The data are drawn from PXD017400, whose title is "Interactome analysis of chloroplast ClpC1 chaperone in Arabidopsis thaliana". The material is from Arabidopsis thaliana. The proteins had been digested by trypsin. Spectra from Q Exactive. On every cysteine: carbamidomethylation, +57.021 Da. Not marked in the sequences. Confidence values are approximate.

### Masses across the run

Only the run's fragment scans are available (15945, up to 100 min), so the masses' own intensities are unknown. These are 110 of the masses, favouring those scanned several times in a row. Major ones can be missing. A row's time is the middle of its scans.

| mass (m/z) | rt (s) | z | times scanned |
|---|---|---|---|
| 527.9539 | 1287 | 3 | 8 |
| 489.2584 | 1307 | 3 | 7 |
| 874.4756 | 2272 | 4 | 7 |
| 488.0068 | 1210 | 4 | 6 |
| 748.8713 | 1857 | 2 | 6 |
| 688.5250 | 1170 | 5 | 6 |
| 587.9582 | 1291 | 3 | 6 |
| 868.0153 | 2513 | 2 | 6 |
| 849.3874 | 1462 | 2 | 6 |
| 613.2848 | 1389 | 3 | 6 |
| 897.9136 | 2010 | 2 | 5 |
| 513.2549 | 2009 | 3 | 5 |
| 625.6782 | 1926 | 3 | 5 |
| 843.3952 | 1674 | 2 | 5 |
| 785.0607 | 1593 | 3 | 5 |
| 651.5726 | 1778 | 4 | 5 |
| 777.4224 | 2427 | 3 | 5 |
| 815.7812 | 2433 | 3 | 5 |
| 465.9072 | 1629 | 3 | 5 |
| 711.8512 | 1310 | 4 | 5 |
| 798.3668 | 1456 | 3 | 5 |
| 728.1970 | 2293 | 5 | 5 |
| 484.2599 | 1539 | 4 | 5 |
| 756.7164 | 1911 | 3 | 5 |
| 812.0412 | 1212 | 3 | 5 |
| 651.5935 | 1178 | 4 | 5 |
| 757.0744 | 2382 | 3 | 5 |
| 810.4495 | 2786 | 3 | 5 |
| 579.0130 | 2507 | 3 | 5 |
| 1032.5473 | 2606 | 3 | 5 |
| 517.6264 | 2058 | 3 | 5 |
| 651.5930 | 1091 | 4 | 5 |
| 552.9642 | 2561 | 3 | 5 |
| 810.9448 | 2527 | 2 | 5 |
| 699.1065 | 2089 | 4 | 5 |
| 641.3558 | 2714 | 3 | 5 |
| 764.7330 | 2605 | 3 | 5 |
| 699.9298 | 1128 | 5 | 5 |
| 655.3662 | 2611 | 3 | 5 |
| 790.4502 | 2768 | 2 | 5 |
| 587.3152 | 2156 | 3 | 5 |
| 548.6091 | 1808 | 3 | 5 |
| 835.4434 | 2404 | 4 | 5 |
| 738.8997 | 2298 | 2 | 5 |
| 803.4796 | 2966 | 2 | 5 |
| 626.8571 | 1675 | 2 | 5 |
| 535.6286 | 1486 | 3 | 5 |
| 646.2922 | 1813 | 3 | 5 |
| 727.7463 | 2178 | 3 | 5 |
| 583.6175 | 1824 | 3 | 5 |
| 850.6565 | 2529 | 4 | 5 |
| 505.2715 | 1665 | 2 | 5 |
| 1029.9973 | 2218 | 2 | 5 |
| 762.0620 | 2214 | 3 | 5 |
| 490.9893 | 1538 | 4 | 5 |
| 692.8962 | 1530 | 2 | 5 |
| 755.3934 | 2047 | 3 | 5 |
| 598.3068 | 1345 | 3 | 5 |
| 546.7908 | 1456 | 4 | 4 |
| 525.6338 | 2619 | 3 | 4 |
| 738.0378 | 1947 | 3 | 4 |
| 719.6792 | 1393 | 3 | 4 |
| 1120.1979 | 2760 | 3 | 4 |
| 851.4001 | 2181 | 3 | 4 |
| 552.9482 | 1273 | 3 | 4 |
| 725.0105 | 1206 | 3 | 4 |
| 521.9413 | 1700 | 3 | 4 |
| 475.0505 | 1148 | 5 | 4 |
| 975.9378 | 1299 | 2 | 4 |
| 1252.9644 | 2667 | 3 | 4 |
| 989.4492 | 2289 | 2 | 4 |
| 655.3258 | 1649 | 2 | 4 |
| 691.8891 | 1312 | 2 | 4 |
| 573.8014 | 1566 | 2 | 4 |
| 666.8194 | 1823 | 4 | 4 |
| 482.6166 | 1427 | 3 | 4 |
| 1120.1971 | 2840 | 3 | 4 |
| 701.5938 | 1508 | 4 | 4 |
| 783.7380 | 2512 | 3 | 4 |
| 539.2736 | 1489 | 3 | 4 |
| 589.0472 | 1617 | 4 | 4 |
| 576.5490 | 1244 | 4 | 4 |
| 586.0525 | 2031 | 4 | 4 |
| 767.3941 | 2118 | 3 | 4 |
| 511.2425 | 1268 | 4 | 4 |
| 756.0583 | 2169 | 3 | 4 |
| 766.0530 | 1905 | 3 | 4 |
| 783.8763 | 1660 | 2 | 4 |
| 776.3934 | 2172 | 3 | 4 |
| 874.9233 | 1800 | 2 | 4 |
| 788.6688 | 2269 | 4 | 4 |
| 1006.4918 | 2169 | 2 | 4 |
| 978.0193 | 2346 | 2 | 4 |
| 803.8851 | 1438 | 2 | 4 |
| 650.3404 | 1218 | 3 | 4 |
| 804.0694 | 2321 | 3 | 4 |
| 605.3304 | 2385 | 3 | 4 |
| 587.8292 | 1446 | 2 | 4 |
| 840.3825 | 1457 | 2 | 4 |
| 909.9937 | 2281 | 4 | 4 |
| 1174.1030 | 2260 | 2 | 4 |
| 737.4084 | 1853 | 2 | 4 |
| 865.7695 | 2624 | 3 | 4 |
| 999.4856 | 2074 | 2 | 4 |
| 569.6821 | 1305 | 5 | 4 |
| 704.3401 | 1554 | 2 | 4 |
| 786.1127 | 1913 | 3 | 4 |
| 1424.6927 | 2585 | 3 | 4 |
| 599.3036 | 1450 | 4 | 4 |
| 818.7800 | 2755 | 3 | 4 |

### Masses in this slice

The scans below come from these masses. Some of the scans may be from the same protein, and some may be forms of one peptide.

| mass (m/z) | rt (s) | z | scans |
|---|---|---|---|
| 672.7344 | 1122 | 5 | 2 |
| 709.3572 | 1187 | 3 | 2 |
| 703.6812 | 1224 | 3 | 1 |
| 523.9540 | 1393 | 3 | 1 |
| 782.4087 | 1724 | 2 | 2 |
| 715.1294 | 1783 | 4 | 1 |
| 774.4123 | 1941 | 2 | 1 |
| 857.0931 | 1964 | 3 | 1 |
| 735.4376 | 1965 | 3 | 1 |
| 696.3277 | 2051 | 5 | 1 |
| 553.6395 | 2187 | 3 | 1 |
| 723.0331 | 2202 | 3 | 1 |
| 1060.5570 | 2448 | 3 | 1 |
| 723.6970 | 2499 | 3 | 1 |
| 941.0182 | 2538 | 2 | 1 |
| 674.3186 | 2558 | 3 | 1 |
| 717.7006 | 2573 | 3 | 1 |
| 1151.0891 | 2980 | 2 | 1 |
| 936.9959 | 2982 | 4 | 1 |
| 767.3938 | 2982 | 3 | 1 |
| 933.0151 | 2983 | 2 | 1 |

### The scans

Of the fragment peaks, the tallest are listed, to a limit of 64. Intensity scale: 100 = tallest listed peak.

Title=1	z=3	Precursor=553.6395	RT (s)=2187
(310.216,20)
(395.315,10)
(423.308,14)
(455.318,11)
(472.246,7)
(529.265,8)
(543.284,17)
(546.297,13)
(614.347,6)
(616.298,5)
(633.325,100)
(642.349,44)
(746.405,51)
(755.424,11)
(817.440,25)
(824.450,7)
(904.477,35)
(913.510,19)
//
Ion assignments: 546.297 (y5), 633.325 (y6), 746.405 (y7), 817.440 (y8), 904.477 (y9), 543.284 (b5), 642.349 (b6), 755.424 (b7), 913.510 (b9), 529.265 (y5-NH3), 616.298 (y6-NH3), 614.347 (y12-H2O(2+)), 824.450 (b8-H2O), 472.246 (internal-KDEV)
Candidate sequences:
  GLKDEVLSALSQEAAK (90%)

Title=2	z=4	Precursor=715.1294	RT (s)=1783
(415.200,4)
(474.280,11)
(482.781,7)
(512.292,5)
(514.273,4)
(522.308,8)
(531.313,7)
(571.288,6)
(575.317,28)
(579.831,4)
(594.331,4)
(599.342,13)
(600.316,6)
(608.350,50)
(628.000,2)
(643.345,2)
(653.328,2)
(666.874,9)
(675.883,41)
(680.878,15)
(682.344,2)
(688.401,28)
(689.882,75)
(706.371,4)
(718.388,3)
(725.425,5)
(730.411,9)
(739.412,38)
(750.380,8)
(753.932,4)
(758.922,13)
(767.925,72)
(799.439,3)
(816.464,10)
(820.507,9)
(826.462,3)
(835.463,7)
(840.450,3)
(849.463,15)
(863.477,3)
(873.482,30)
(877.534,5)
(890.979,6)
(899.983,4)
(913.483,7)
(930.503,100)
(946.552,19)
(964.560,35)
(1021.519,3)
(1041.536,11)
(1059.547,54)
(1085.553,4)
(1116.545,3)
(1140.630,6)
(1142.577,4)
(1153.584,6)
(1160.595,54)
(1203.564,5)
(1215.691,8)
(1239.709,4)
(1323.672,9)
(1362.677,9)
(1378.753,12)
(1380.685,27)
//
Ion assignments: no ion series assigned
Candidate sequences: unknown

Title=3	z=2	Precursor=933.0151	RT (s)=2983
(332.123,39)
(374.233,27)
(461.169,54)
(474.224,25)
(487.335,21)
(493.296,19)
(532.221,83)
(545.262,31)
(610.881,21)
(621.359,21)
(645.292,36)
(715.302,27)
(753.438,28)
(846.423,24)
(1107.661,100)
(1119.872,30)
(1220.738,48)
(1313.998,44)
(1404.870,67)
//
Ion assignments: 374.233 (y4), 753.438 (y7), 1107.661 (y10), 1220.738 (y11), 610.881 (y11(2+)), 1404.870 (y13), 332.123 (b3), 461.169 (b4), 645.292 (b6)
Candidate sequences:
  [Acetyl]-SAMEALILQLHEIGAVK (90%)

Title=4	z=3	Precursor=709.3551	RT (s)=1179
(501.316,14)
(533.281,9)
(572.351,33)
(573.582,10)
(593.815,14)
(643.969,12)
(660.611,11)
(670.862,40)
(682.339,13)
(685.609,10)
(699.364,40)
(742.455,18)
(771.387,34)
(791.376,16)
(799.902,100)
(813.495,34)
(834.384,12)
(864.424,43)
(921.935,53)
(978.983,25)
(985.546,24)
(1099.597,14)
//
Ion assignments: 501.316 (y4), 572.351 (y5), 742.455 (y7), 813.495 (y8), 985.546 (y10), 1099.597 (y11), 593.815 (y12(2+)), 670.862 (y14(2+)), 699.364 (y15(2+)), 771.387 (y17(2+)), 799.902 (y18(2+)), 864.424 (y19(2+)), 921.935 (y20(2+))
Candidate sequences:
  AVLDEGGSGPGSNGDAAVATRPK (99%)

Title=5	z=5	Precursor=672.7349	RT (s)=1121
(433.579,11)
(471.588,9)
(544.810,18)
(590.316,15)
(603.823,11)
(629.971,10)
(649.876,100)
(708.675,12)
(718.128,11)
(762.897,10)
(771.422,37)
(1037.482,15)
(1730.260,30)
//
Ion assignments: 590.316 (y6), 544.810 (y11(2+)), 649.876 (y13(2+)), 771.422 (y15(2+)), 762.897 (y15-NH3(2+))
Candidate sequences:
  GGETNSSGEEIRESNASINEPLGANKKPSGTTK (60%)

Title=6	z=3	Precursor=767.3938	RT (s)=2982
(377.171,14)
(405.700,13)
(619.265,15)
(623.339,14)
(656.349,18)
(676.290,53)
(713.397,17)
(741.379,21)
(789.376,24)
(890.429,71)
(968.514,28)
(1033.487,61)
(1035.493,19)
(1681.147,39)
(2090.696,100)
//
Ion assignments: 619.265 (y5), 676.290 (y6), 789.376 (y7), 890.429 (y8), 741.379 (b7), 968.514 (b10)
Candidate sequences:
  NPTLSDLIGGIETVTLGDEEAR (90%)

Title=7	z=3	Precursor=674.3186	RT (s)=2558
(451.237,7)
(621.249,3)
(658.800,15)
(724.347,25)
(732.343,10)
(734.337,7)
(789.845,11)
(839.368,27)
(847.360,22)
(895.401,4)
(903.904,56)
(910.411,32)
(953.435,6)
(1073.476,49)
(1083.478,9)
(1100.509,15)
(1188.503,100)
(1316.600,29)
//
Ion assignments: 451.237 (y3), 724.347 (y5), 839.368 (y6), 910.411 (y7), 1073.476 (y8), 1188.503 (y9), 1316.600 (y10), 658.800 (y10(2+)), 732.343 (y11(2+)), 789.845 (y12(2+)), 847.360 (y13(2+)), 903.904 (y14(2+)), 895.401 (y14-NH3(2+))
Candidate sequences:
  TIIDDFKDYADLCFER (99%)

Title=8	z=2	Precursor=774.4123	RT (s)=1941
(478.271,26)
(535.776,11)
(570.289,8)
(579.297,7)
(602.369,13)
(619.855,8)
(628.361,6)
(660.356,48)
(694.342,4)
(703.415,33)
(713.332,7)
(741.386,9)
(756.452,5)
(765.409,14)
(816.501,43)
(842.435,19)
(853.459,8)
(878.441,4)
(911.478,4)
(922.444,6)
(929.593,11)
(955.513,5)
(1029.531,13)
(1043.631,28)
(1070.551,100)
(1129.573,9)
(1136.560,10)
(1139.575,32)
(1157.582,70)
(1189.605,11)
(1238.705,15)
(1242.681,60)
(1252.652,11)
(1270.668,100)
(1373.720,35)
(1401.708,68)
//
Ion assignments: 478.271 (y4), 694.342 (y6), 922.444 (y8), 660.356 (y12(2+)), 741.386 (b7), 955.513 (b9), 1070.551 (b10), 535.776 (b10(2+)), 1157.582 (b11), 579.297 (b11(2+)), 1270.668 (b12), 1401.708 (b13), 1189.605 (y11-NH3), 1139.575 (b11-H2O), 570.289 (b11-H2O(2+)), 1252.652 (b12-H2O), 1373.720 (a13), 765.409 (p-H2O(2+))
Candidate sequences:
  LDLAGRDLTDSLMK (99%)

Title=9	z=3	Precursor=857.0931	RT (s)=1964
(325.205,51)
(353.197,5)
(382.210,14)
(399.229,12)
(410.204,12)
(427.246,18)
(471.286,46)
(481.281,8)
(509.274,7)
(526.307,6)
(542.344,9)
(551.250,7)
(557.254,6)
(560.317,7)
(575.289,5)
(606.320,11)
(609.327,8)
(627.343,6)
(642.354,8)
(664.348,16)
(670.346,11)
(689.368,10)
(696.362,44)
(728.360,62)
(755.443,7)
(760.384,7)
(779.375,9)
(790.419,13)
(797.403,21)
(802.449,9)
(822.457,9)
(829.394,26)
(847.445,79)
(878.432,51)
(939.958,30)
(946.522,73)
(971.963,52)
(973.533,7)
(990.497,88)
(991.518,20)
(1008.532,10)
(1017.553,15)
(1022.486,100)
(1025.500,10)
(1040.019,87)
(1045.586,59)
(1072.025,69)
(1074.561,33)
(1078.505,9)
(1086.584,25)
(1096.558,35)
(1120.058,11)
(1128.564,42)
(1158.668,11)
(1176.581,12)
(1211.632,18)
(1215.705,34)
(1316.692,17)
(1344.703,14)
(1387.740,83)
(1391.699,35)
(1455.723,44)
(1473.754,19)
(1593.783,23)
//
Ion assignments: 471.286 (y5), 689.368 (y7), 802.449 (y8), 1017.553 (y10), 509.274 (y10(2+)), 1074.561 (y11), 1211.632 (y12), 606.320 (y12(2+)), 1455.723 (y14), 728.360 (y14(2+)), 829.394 (y16(2+)), 971.963 (y18(2+)), 1022.486 (y19(2+)), 1072.025 (y20(2+)), 1128.564 (y21(2+)), 526.307 (b6), 627.343 (b7), 696.362 (y14-CH4SO(2+)), 1593.783 (y16-CH4SO), 939.958 (y18-CH4SO(2+)), 1040.019 (y20-CH4SO(2+)), 1120.058 (y21-NH3(2+)), 410.204 (b5-NH3), 609.327 (b7-H2O), 1096.558 (b11-H2O)
Candidate sequences:
  GAGQIVTWVSDPM[Oxidation]HGNTIM[Oxidation]APGGLK (99%)

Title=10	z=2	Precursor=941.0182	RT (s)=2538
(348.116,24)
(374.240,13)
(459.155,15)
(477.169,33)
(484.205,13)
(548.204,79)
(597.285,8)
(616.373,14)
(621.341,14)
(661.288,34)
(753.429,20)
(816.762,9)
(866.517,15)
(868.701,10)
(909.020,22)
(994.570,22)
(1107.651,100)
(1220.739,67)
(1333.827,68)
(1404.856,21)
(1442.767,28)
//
Relative to scan 3, the neutral mass is about 16.01 Da heavier. Recurring here: scan 3's y4, y7, y10, y11 and y13. Moved by the same mass: scan 3's b4 to 477.169, b6 to 661.288.
Ion assignments: 374.240 (y4), 616.373 (y6), 753.429 (y7), 866.517 (y8), 994.570 (y9), 1107.651 (y10), 1220.739 (y11), 1333.827 (y12), 1404.856 (y13), 348.116 (b3), 477.169 (b4), 548.204 (b5), 661.288 (b6), 459.155 (b4-H2O), 484.205 (b5-CH4SO), 597.285 (b6-CH4SO), 909.020 (p-CH4SO(2+))
Candidate sequences:
  [Acetyl]-SAM[Oxidation]EALILQLHEIGAVK (99%)

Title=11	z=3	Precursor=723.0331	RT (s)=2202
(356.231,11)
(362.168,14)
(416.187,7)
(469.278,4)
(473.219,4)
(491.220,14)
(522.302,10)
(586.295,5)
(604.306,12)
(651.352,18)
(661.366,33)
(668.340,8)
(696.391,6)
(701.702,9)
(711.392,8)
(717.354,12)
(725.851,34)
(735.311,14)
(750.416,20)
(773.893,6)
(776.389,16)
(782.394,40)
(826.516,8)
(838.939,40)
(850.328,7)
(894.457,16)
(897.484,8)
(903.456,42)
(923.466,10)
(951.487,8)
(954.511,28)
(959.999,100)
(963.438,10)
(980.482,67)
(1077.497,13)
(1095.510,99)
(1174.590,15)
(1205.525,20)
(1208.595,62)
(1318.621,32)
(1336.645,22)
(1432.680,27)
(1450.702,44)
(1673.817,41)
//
Ion assignments: 661.366 (y6), 776.389 (y7), 923.466 (y8), 980.482 (y9), 1095.510 (y10), 1208.595 (y11), 1336.645 (y12), 1450.702 (y13), 725.851 (y13(2+)), 782.394 (y14(2+)), 838.939 (y15(2+)), 903.456 (y16(2+)), 959.999 (y17(2+)), 491.220 (b4), 604.306 (b5), 1077.497 (y10-H2O), 1432.680 (y13-H2O), 773.893 (y14-NH3(2+)), 894.457 (y16-H2O(2+)), 951.487 (y17-NH3(2+)), 586.295 (b5-H2O), 701.702 (p-CH4SO(3+)), 717.354 (p-NH3(3+)), 416.187 (internal-DSRG), 469.278 (internal-LLNQ)
Candidate sequences:
  TM[Oxidation]LELLNQLDGFDSRGDVK (99%)

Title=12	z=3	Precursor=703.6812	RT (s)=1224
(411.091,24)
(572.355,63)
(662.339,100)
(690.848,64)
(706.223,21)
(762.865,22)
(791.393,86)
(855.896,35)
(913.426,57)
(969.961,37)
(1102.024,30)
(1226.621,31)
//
Ion assignments: 572.355 (y5), 1226.621 (y13), 662.339 (y14(2+)), 690.848 (y15(2+)), 762.865 (y17(2+)), 791.393 (y18(2+)), 855.896 (y19(2+)), 913.426 (y20(2+)), 969.961 (y21(2+))
Candidate sequences:
  AVLDEGGSGPGSN[Ammonia-loss]GDAAVATRPK (35%)

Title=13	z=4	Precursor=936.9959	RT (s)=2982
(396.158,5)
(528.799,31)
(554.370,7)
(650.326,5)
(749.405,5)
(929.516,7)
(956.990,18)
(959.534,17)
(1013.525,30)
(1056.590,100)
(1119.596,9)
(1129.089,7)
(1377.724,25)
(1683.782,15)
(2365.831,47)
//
Ion assignments: 650.326 (y6), 749.405 (y7), 959.534 (y9), 1056.590 (y10), 528.799 (y10(2+)), 1377.724 (y13), 554.370 (b5), 929.516 (b8), 956.990 (b17(2+)), 1013.525 (b18(2+))
Candidate sequences:
  KALQLPDYPDQKDVDSVLQTLSSFPPIVFAGEAR (90%)

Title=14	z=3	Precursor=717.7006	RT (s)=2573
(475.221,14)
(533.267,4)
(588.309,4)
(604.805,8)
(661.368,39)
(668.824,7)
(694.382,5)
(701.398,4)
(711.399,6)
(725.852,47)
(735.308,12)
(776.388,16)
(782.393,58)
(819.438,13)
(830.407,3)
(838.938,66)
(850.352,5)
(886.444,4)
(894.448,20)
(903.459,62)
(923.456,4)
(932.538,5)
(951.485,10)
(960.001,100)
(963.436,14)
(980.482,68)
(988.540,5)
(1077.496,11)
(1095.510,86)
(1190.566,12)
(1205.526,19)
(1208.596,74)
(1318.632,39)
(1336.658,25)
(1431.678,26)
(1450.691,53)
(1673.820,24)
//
Compared with scan 11, this peptide measures about 16.00 Da lighter. The peaks in common include that scan's y11, y12, y13, y13(2+), y14(2+), y15(2+), y16(2+) and y17(2+). Moved by the same mass: scan 11's b4 to 475.221, b5 to 588.309.
Ion assignments: 661.368 (y6), 776.388 (y7), 923.456 (y8), 980.482 (y9), 1095.510 (y10), 1208.596 (y11), 604.805 (y11(2+)), 1336.658 (y12), 668.824 (y12(2+)), 1450.691 (y13), 725.852 (y13(2+)), 782.393 (y14(2+)), 838.938 (y15(2+)), 903.459 (y16(2+)), 960.001 (y17(2+)), 475.221 (b4), 588.309 (b5), 701.398 (b6), 1077.496 (y10-H2O), 1190.566 (y11-H2O), 1318.632 (y12-H2O), 894.448 (y16-H2O(2+)), 951.485 (y17-NH3(2+))
Candidate sequences:
  TMLELLNQLDGFDSRGDVK (99%)

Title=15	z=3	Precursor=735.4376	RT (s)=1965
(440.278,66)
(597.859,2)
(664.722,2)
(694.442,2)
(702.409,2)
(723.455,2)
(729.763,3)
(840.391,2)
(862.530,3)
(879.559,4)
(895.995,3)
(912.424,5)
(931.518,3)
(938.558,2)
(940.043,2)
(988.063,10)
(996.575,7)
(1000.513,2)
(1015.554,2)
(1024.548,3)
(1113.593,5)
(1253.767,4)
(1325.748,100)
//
Ion assignments: 879.559 (y8), 440.278 (y8(2+)), 597.859 (y11(2+)), 940.043 (y17(2+)), 996.575 (y18(2+)), 664.722 (y18(3+)), 1325.748 (b12), 938.558 (b17(2+)), 694.442 (y6-NH3), 862.530 (y8-NH3), 895.995 (y16-NH3(2+)), 931.518 (y17-NH3(2+)), 988.063 (y18-NH3(2+)), 729.763 (p-NH3(3+))
Candidate sequences:
  VILATNRIESLDPALLRPGR (90%)

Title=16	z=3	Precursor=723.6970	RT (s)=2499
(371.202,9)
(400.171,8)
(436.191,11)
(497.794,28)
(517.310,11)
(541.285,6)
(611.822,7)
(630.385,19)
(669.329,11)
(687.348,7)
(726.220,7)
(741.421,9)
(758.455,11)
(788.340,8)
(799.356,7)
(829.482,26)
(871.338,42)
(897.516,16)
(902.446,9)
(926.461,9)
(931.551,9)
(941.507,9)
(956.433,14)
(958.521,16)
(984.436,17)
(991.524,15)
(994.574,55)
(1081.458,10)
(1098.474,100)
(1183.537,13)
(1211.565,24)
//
Ion assignments: 630.385 (y5), 758.455 (y6), 829.482 (y7), 958.521 (y8), 871.338 (b8), 984.436 (b9), 1098.474 (b11), 1211.565 (b12), 741.421 (y6-NH3), 941.507 (y8-NH3), 956.433 (a9)
Candidate sequences:
  APLESYADIGGLEAQIQEIK, carrying an aluminium ion in place of three protons (+23.958 Da) at an undetermined site (40%)

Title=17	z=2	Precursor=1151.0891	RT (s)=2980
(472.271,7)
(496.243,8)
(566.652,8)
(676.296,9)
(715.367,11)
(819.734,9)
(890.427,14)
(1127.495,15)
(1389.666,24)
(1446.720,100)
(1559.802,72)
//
Ion assignments: 676.296 (y6), 890.427 (y8), 1446.720 (y14), 1559.802 (y15), 496.243 (b5-NH3)
Candidate sequences:
  NPTLSDLIGGIETVTLGDEEAR with an M+1 precursor (60%)

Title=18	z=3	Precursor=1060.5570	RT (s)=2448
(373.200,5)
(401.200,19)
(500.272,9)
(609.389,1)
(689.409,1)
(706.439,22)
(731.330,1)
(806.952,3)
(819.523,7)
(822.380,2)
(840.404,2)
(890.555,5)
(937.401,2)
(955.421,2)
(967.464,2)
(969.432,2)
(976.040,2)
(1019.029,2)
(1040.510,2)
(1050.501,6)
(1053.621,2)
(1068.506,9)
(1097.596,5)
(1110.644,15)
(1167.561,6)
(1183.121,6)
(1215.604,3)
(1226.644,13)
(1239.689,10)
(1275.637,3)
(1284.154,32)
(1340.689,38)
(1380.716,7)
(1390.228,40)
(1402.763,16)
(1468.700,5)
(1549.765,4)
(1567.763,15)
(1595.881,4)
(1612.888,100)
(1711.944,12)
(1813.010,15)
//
Ion assignments: 609.389 (y5), 706.439 (y6), 819.523 (y7), 890.555 (y8), 1053.621 (y9), 1110.644 (y10), 1239.689 (y11), 1402.763 (y12), 1612.888 (y14), 806.952 (y14(2+)), 1711.944 (y15), 1813.010 (y16), 1183.121 (y22(2+)), 1226.644 (y23(2+)), 1284.154 (y24(2+)), 1340.689 (y25(2+)), 1390.228 (y26(2+)), 401.200 (b4), 500.272 (b5), 1468.700 (b15), 1567.763 (b16), 689.409 (y6-NH3), 1595.881 (y14-NH3), 1275.637 (y24-NH3(2+)), 1549.765 (b16-H2O)
Candidate sequences:
  [Formyl]-TTGIVLDSGDGVSHTVPIYEGYALPHAILR (35%)
  T[Formyl]TGIVLDSGDGVSHTVPIYEGYALPHAILR (25%)
  TT[Formyl]GIVLDSGDGVSHTVPIYEGYALPHAILR (25%)

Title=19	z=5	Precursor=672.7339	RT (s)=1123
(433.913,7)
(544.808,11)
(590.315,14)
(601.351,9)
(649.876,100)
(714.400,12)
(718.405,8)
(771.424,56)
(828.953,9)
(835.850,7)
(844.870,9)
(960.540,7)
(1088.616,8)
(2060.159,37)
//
Ion assignments: 590.315 (y6), 718.405 (y7), 960.540 (y9), 1088.616 (y11), 544.808 (y11(2+)), 601.351 (y12(2+)), 649.876 (y13(2+)), 714.400 (y14(2+)), 771.424 (y15(2+))
Candidate sequences:
  GGETNSSGEEIRESNASINEPLGANKKPSGTTK (90%)

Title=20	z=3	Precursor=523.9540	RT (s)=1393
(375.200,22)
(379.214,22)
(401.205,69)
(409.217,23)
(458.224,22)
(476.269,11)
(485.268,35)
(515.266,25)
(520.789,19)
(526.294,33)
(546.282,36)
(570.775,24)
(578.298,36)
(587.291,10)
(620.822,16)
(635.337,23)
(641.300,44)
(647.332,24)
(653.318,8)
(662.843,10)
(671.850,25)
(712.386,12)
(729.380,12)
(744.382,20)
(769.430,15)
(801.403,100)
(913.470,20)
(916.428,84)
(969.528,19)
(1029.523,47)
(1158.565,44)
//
Ion assignments: 409.217 (y3), 546.282 (y4), 647.332 (y5), 744.382 (y6), 801.403 (y7), 401.205 (y7(2+)), 916.428 (y8), 1029.523 (y9), 515.266 (y9(2+)), 1158.565 (y10), 671.850 (y12(2+)), 769.430 (b7), 570.775 (y10-H2O(2+)), 662.843 (y12-H2O(2+)), 712.386 (y13-H2O(2+))
Candidate sequences:
  KVALEIDGPTHFSR (99%)

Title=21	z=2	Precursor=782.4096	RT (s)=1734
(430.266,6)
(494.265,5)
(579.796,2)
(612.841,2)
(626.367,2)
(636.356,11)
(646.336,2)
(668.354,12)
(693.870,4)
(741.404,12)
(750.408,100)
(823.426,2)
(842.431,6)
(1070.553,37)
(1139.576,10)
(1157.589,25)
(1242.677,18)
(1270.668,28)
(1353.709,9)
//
Against scan 8, this peptide measures about 15.99 Da heavier. The peaks in common include that scan's b10, b11 and b12. Shifted by that mass, divided by the ion's charge: that scan's y4 to 494.265, y12(2+) to 668.354.
Ion assignments: 494.265 (y4), 823.426 (y7), 668.354 (y12(2+)), 626.367 (b6), 1070.553 (b10), 1157.589 (b11), 1270.668 (b12), 430.266 (y4-CH4SO), 636.356 (y12-CH4SO(2+)), 1139.576 (b11-H2O), 1353.709 (b13-CH4SO), 1242.677 (a12), 750.408 (p-CH4SO(2+))
Candidate sequences:
  LDLAGRDLTDSLM[Oxidation]K (90%)

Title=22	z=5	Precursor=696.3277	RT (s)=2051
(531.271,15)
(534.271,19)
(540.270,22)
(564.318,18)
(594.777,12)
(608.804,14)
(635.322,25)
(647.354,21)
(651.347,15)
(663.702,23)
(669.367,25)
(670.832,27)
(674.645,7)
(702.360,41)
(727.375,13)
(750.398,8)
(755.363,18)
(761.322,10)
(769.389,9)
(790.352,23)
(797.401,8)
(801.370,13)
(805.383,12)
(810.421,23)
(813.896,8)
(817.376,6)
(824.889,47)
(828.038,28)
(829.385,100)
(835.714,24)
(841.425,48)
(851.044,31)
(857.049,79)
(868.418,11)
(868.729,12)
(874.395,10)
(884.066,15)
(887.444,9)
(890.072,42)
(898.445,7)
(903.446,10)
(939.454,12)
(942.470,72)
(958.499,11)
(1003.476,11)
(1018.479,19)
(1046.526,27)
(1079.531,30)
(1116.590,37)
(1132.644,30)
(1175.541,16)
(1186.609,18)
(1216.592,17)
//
Ion assignments: 841.425 (y6), 942.470 (y7), 1079.531 (y8), 540.270 (y8(2+)), 1216.592 (y9), 608.804 (y9(2+)), 828.038 (y18(3+)), 857.049 (y19(3+)), 890.072 (y20(3+)), 810.421 (b7), 534.271 (internal-PIEHG), 647.354 (internal-PIEHGI)
Candidate sequences:
  YPIEHGIVSNW[Dioxidation]DDM[Oxidation]EKIWHHTFYNELR (20%)
  YPIEHGIVSNWDDM[Oxidation]EKIW[Dioxidation]HHTFYNELR (20%)

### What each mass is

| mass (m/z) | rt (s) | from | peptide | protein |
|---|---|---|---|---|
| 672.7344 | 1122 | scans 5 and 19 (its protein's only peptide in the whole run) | GGETNSSGEEIRESNASINEPLGANKKPSGTTK | At3g56120 (rests on one peptide) |
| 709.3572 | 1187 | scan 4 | AVLDEGGSGPGSNGDAAVATRPK | SKD1 |
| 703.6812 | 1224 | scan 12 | AVLDEGGSGPGSN[Ammonia-loss]GDAAVATRPK (only a guess) | SKD1, if the peptide is right |
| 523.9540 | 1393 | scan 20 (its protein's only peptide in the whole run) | KVALEIDGPTHFSR | RAP (rests on one peptide) |
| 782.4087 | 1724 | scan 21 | LDLAGRDLTDSLM[Oxidation]K | ACT7 |
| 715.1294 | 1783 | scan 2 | unlabelled | - |
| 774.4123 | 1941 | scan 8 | LDLAGRDLTDSLMK | ACT7 |
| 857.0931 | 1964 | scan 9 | GAGQIVTWVSDPM[Oxidation]HGNTIM[Oxidation]APGGLK | DHS2 |
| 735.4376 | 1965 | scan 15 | VILATNRIESLDPALLRPGR | RPT2A (or a close relative) |
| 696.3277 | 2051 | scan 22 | YPIEHGIVSNW[Dioxidation]DDM[Oxidation]EKIWHHTFYNELR (only a guess) | ACT7 (or a close relative), if the peptide is right |
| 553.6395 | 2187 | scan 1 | GLKDEVLSALSQEAAK | G6PD2 |
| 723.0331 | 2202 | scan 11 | TM[Oxidation]LELLNQLDGFDSRGDVK | RPT2A (or a close relative) |
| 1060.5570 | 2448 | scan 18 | [Formyl]-TTGIVLDSGDGVSHTVPIYEGYALPHAILR (site uncertain) | ACT7 (or a close relative) |
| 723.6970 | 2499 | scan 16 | APLESYADIGGLEAQIQEIK + an aluminium ion in place of three protons (+23.958 Da) (site open) (only a guess) | RPT2A (or a close relative), if the peptide is right |
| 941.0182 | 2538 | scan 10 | [Acetyl]-SAM[Oxidation]EALILQLHEIGAVK | PYRE-F |
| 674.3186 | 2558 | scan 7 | TIIDDFKDYADLCFER | TGG2 |
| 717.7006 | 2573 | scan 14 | TMLELLNQLDGFDSRGDVK | RPT2A (or a close relative) |
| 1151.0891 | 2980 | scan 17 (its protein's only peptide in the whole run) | NPTLSDLIGGIETVTLGDEEAR with an M+1 precursor (uncertain) | hypothetical protein (A0A7G2DZT1), if the peptide is right (rests on one peptide) |
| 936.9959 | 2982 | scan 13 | KALQLPDYPDQKDVDSVLQTLSSFPPIVFAGEAR | DHS2 |
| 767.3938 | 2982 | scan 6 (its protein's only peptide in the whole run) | NPTLSDLIGGIETVTLGDEEAR | hypothetical protein (A0A7G2DZT1) (rests on one peptide) |
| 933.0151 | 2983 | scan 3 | [Acetyl]-SAMEALILQLHEIGAVK | PYRE-F |

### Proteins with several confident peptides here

- Scans 8, 18 and 21: 2 peptides of Actin-7 (ACT7, P53492). These scans cover residues 150-193 of its 377 residues. 1 of the peptides could also come from a close relative. Scan 22 may belong here too.
- Scans 9 and 13: 2 peptides of Phospho-2-dehydro-3-deoxyheptonate aldolase 2, chloroplastic (DHS2, Q00218). These scans cover residues 61-94 and 387-411 of its 507 residues.
- Scans 11, 14 and 15: 2 peptides of 26S proteasome regulatory subunit 4 homolog A (RPT2A, Q9SZD4). These scans cover residues 311-349 of its 443 residues. Each could also come from a close relative. Scan 16 may belong here too.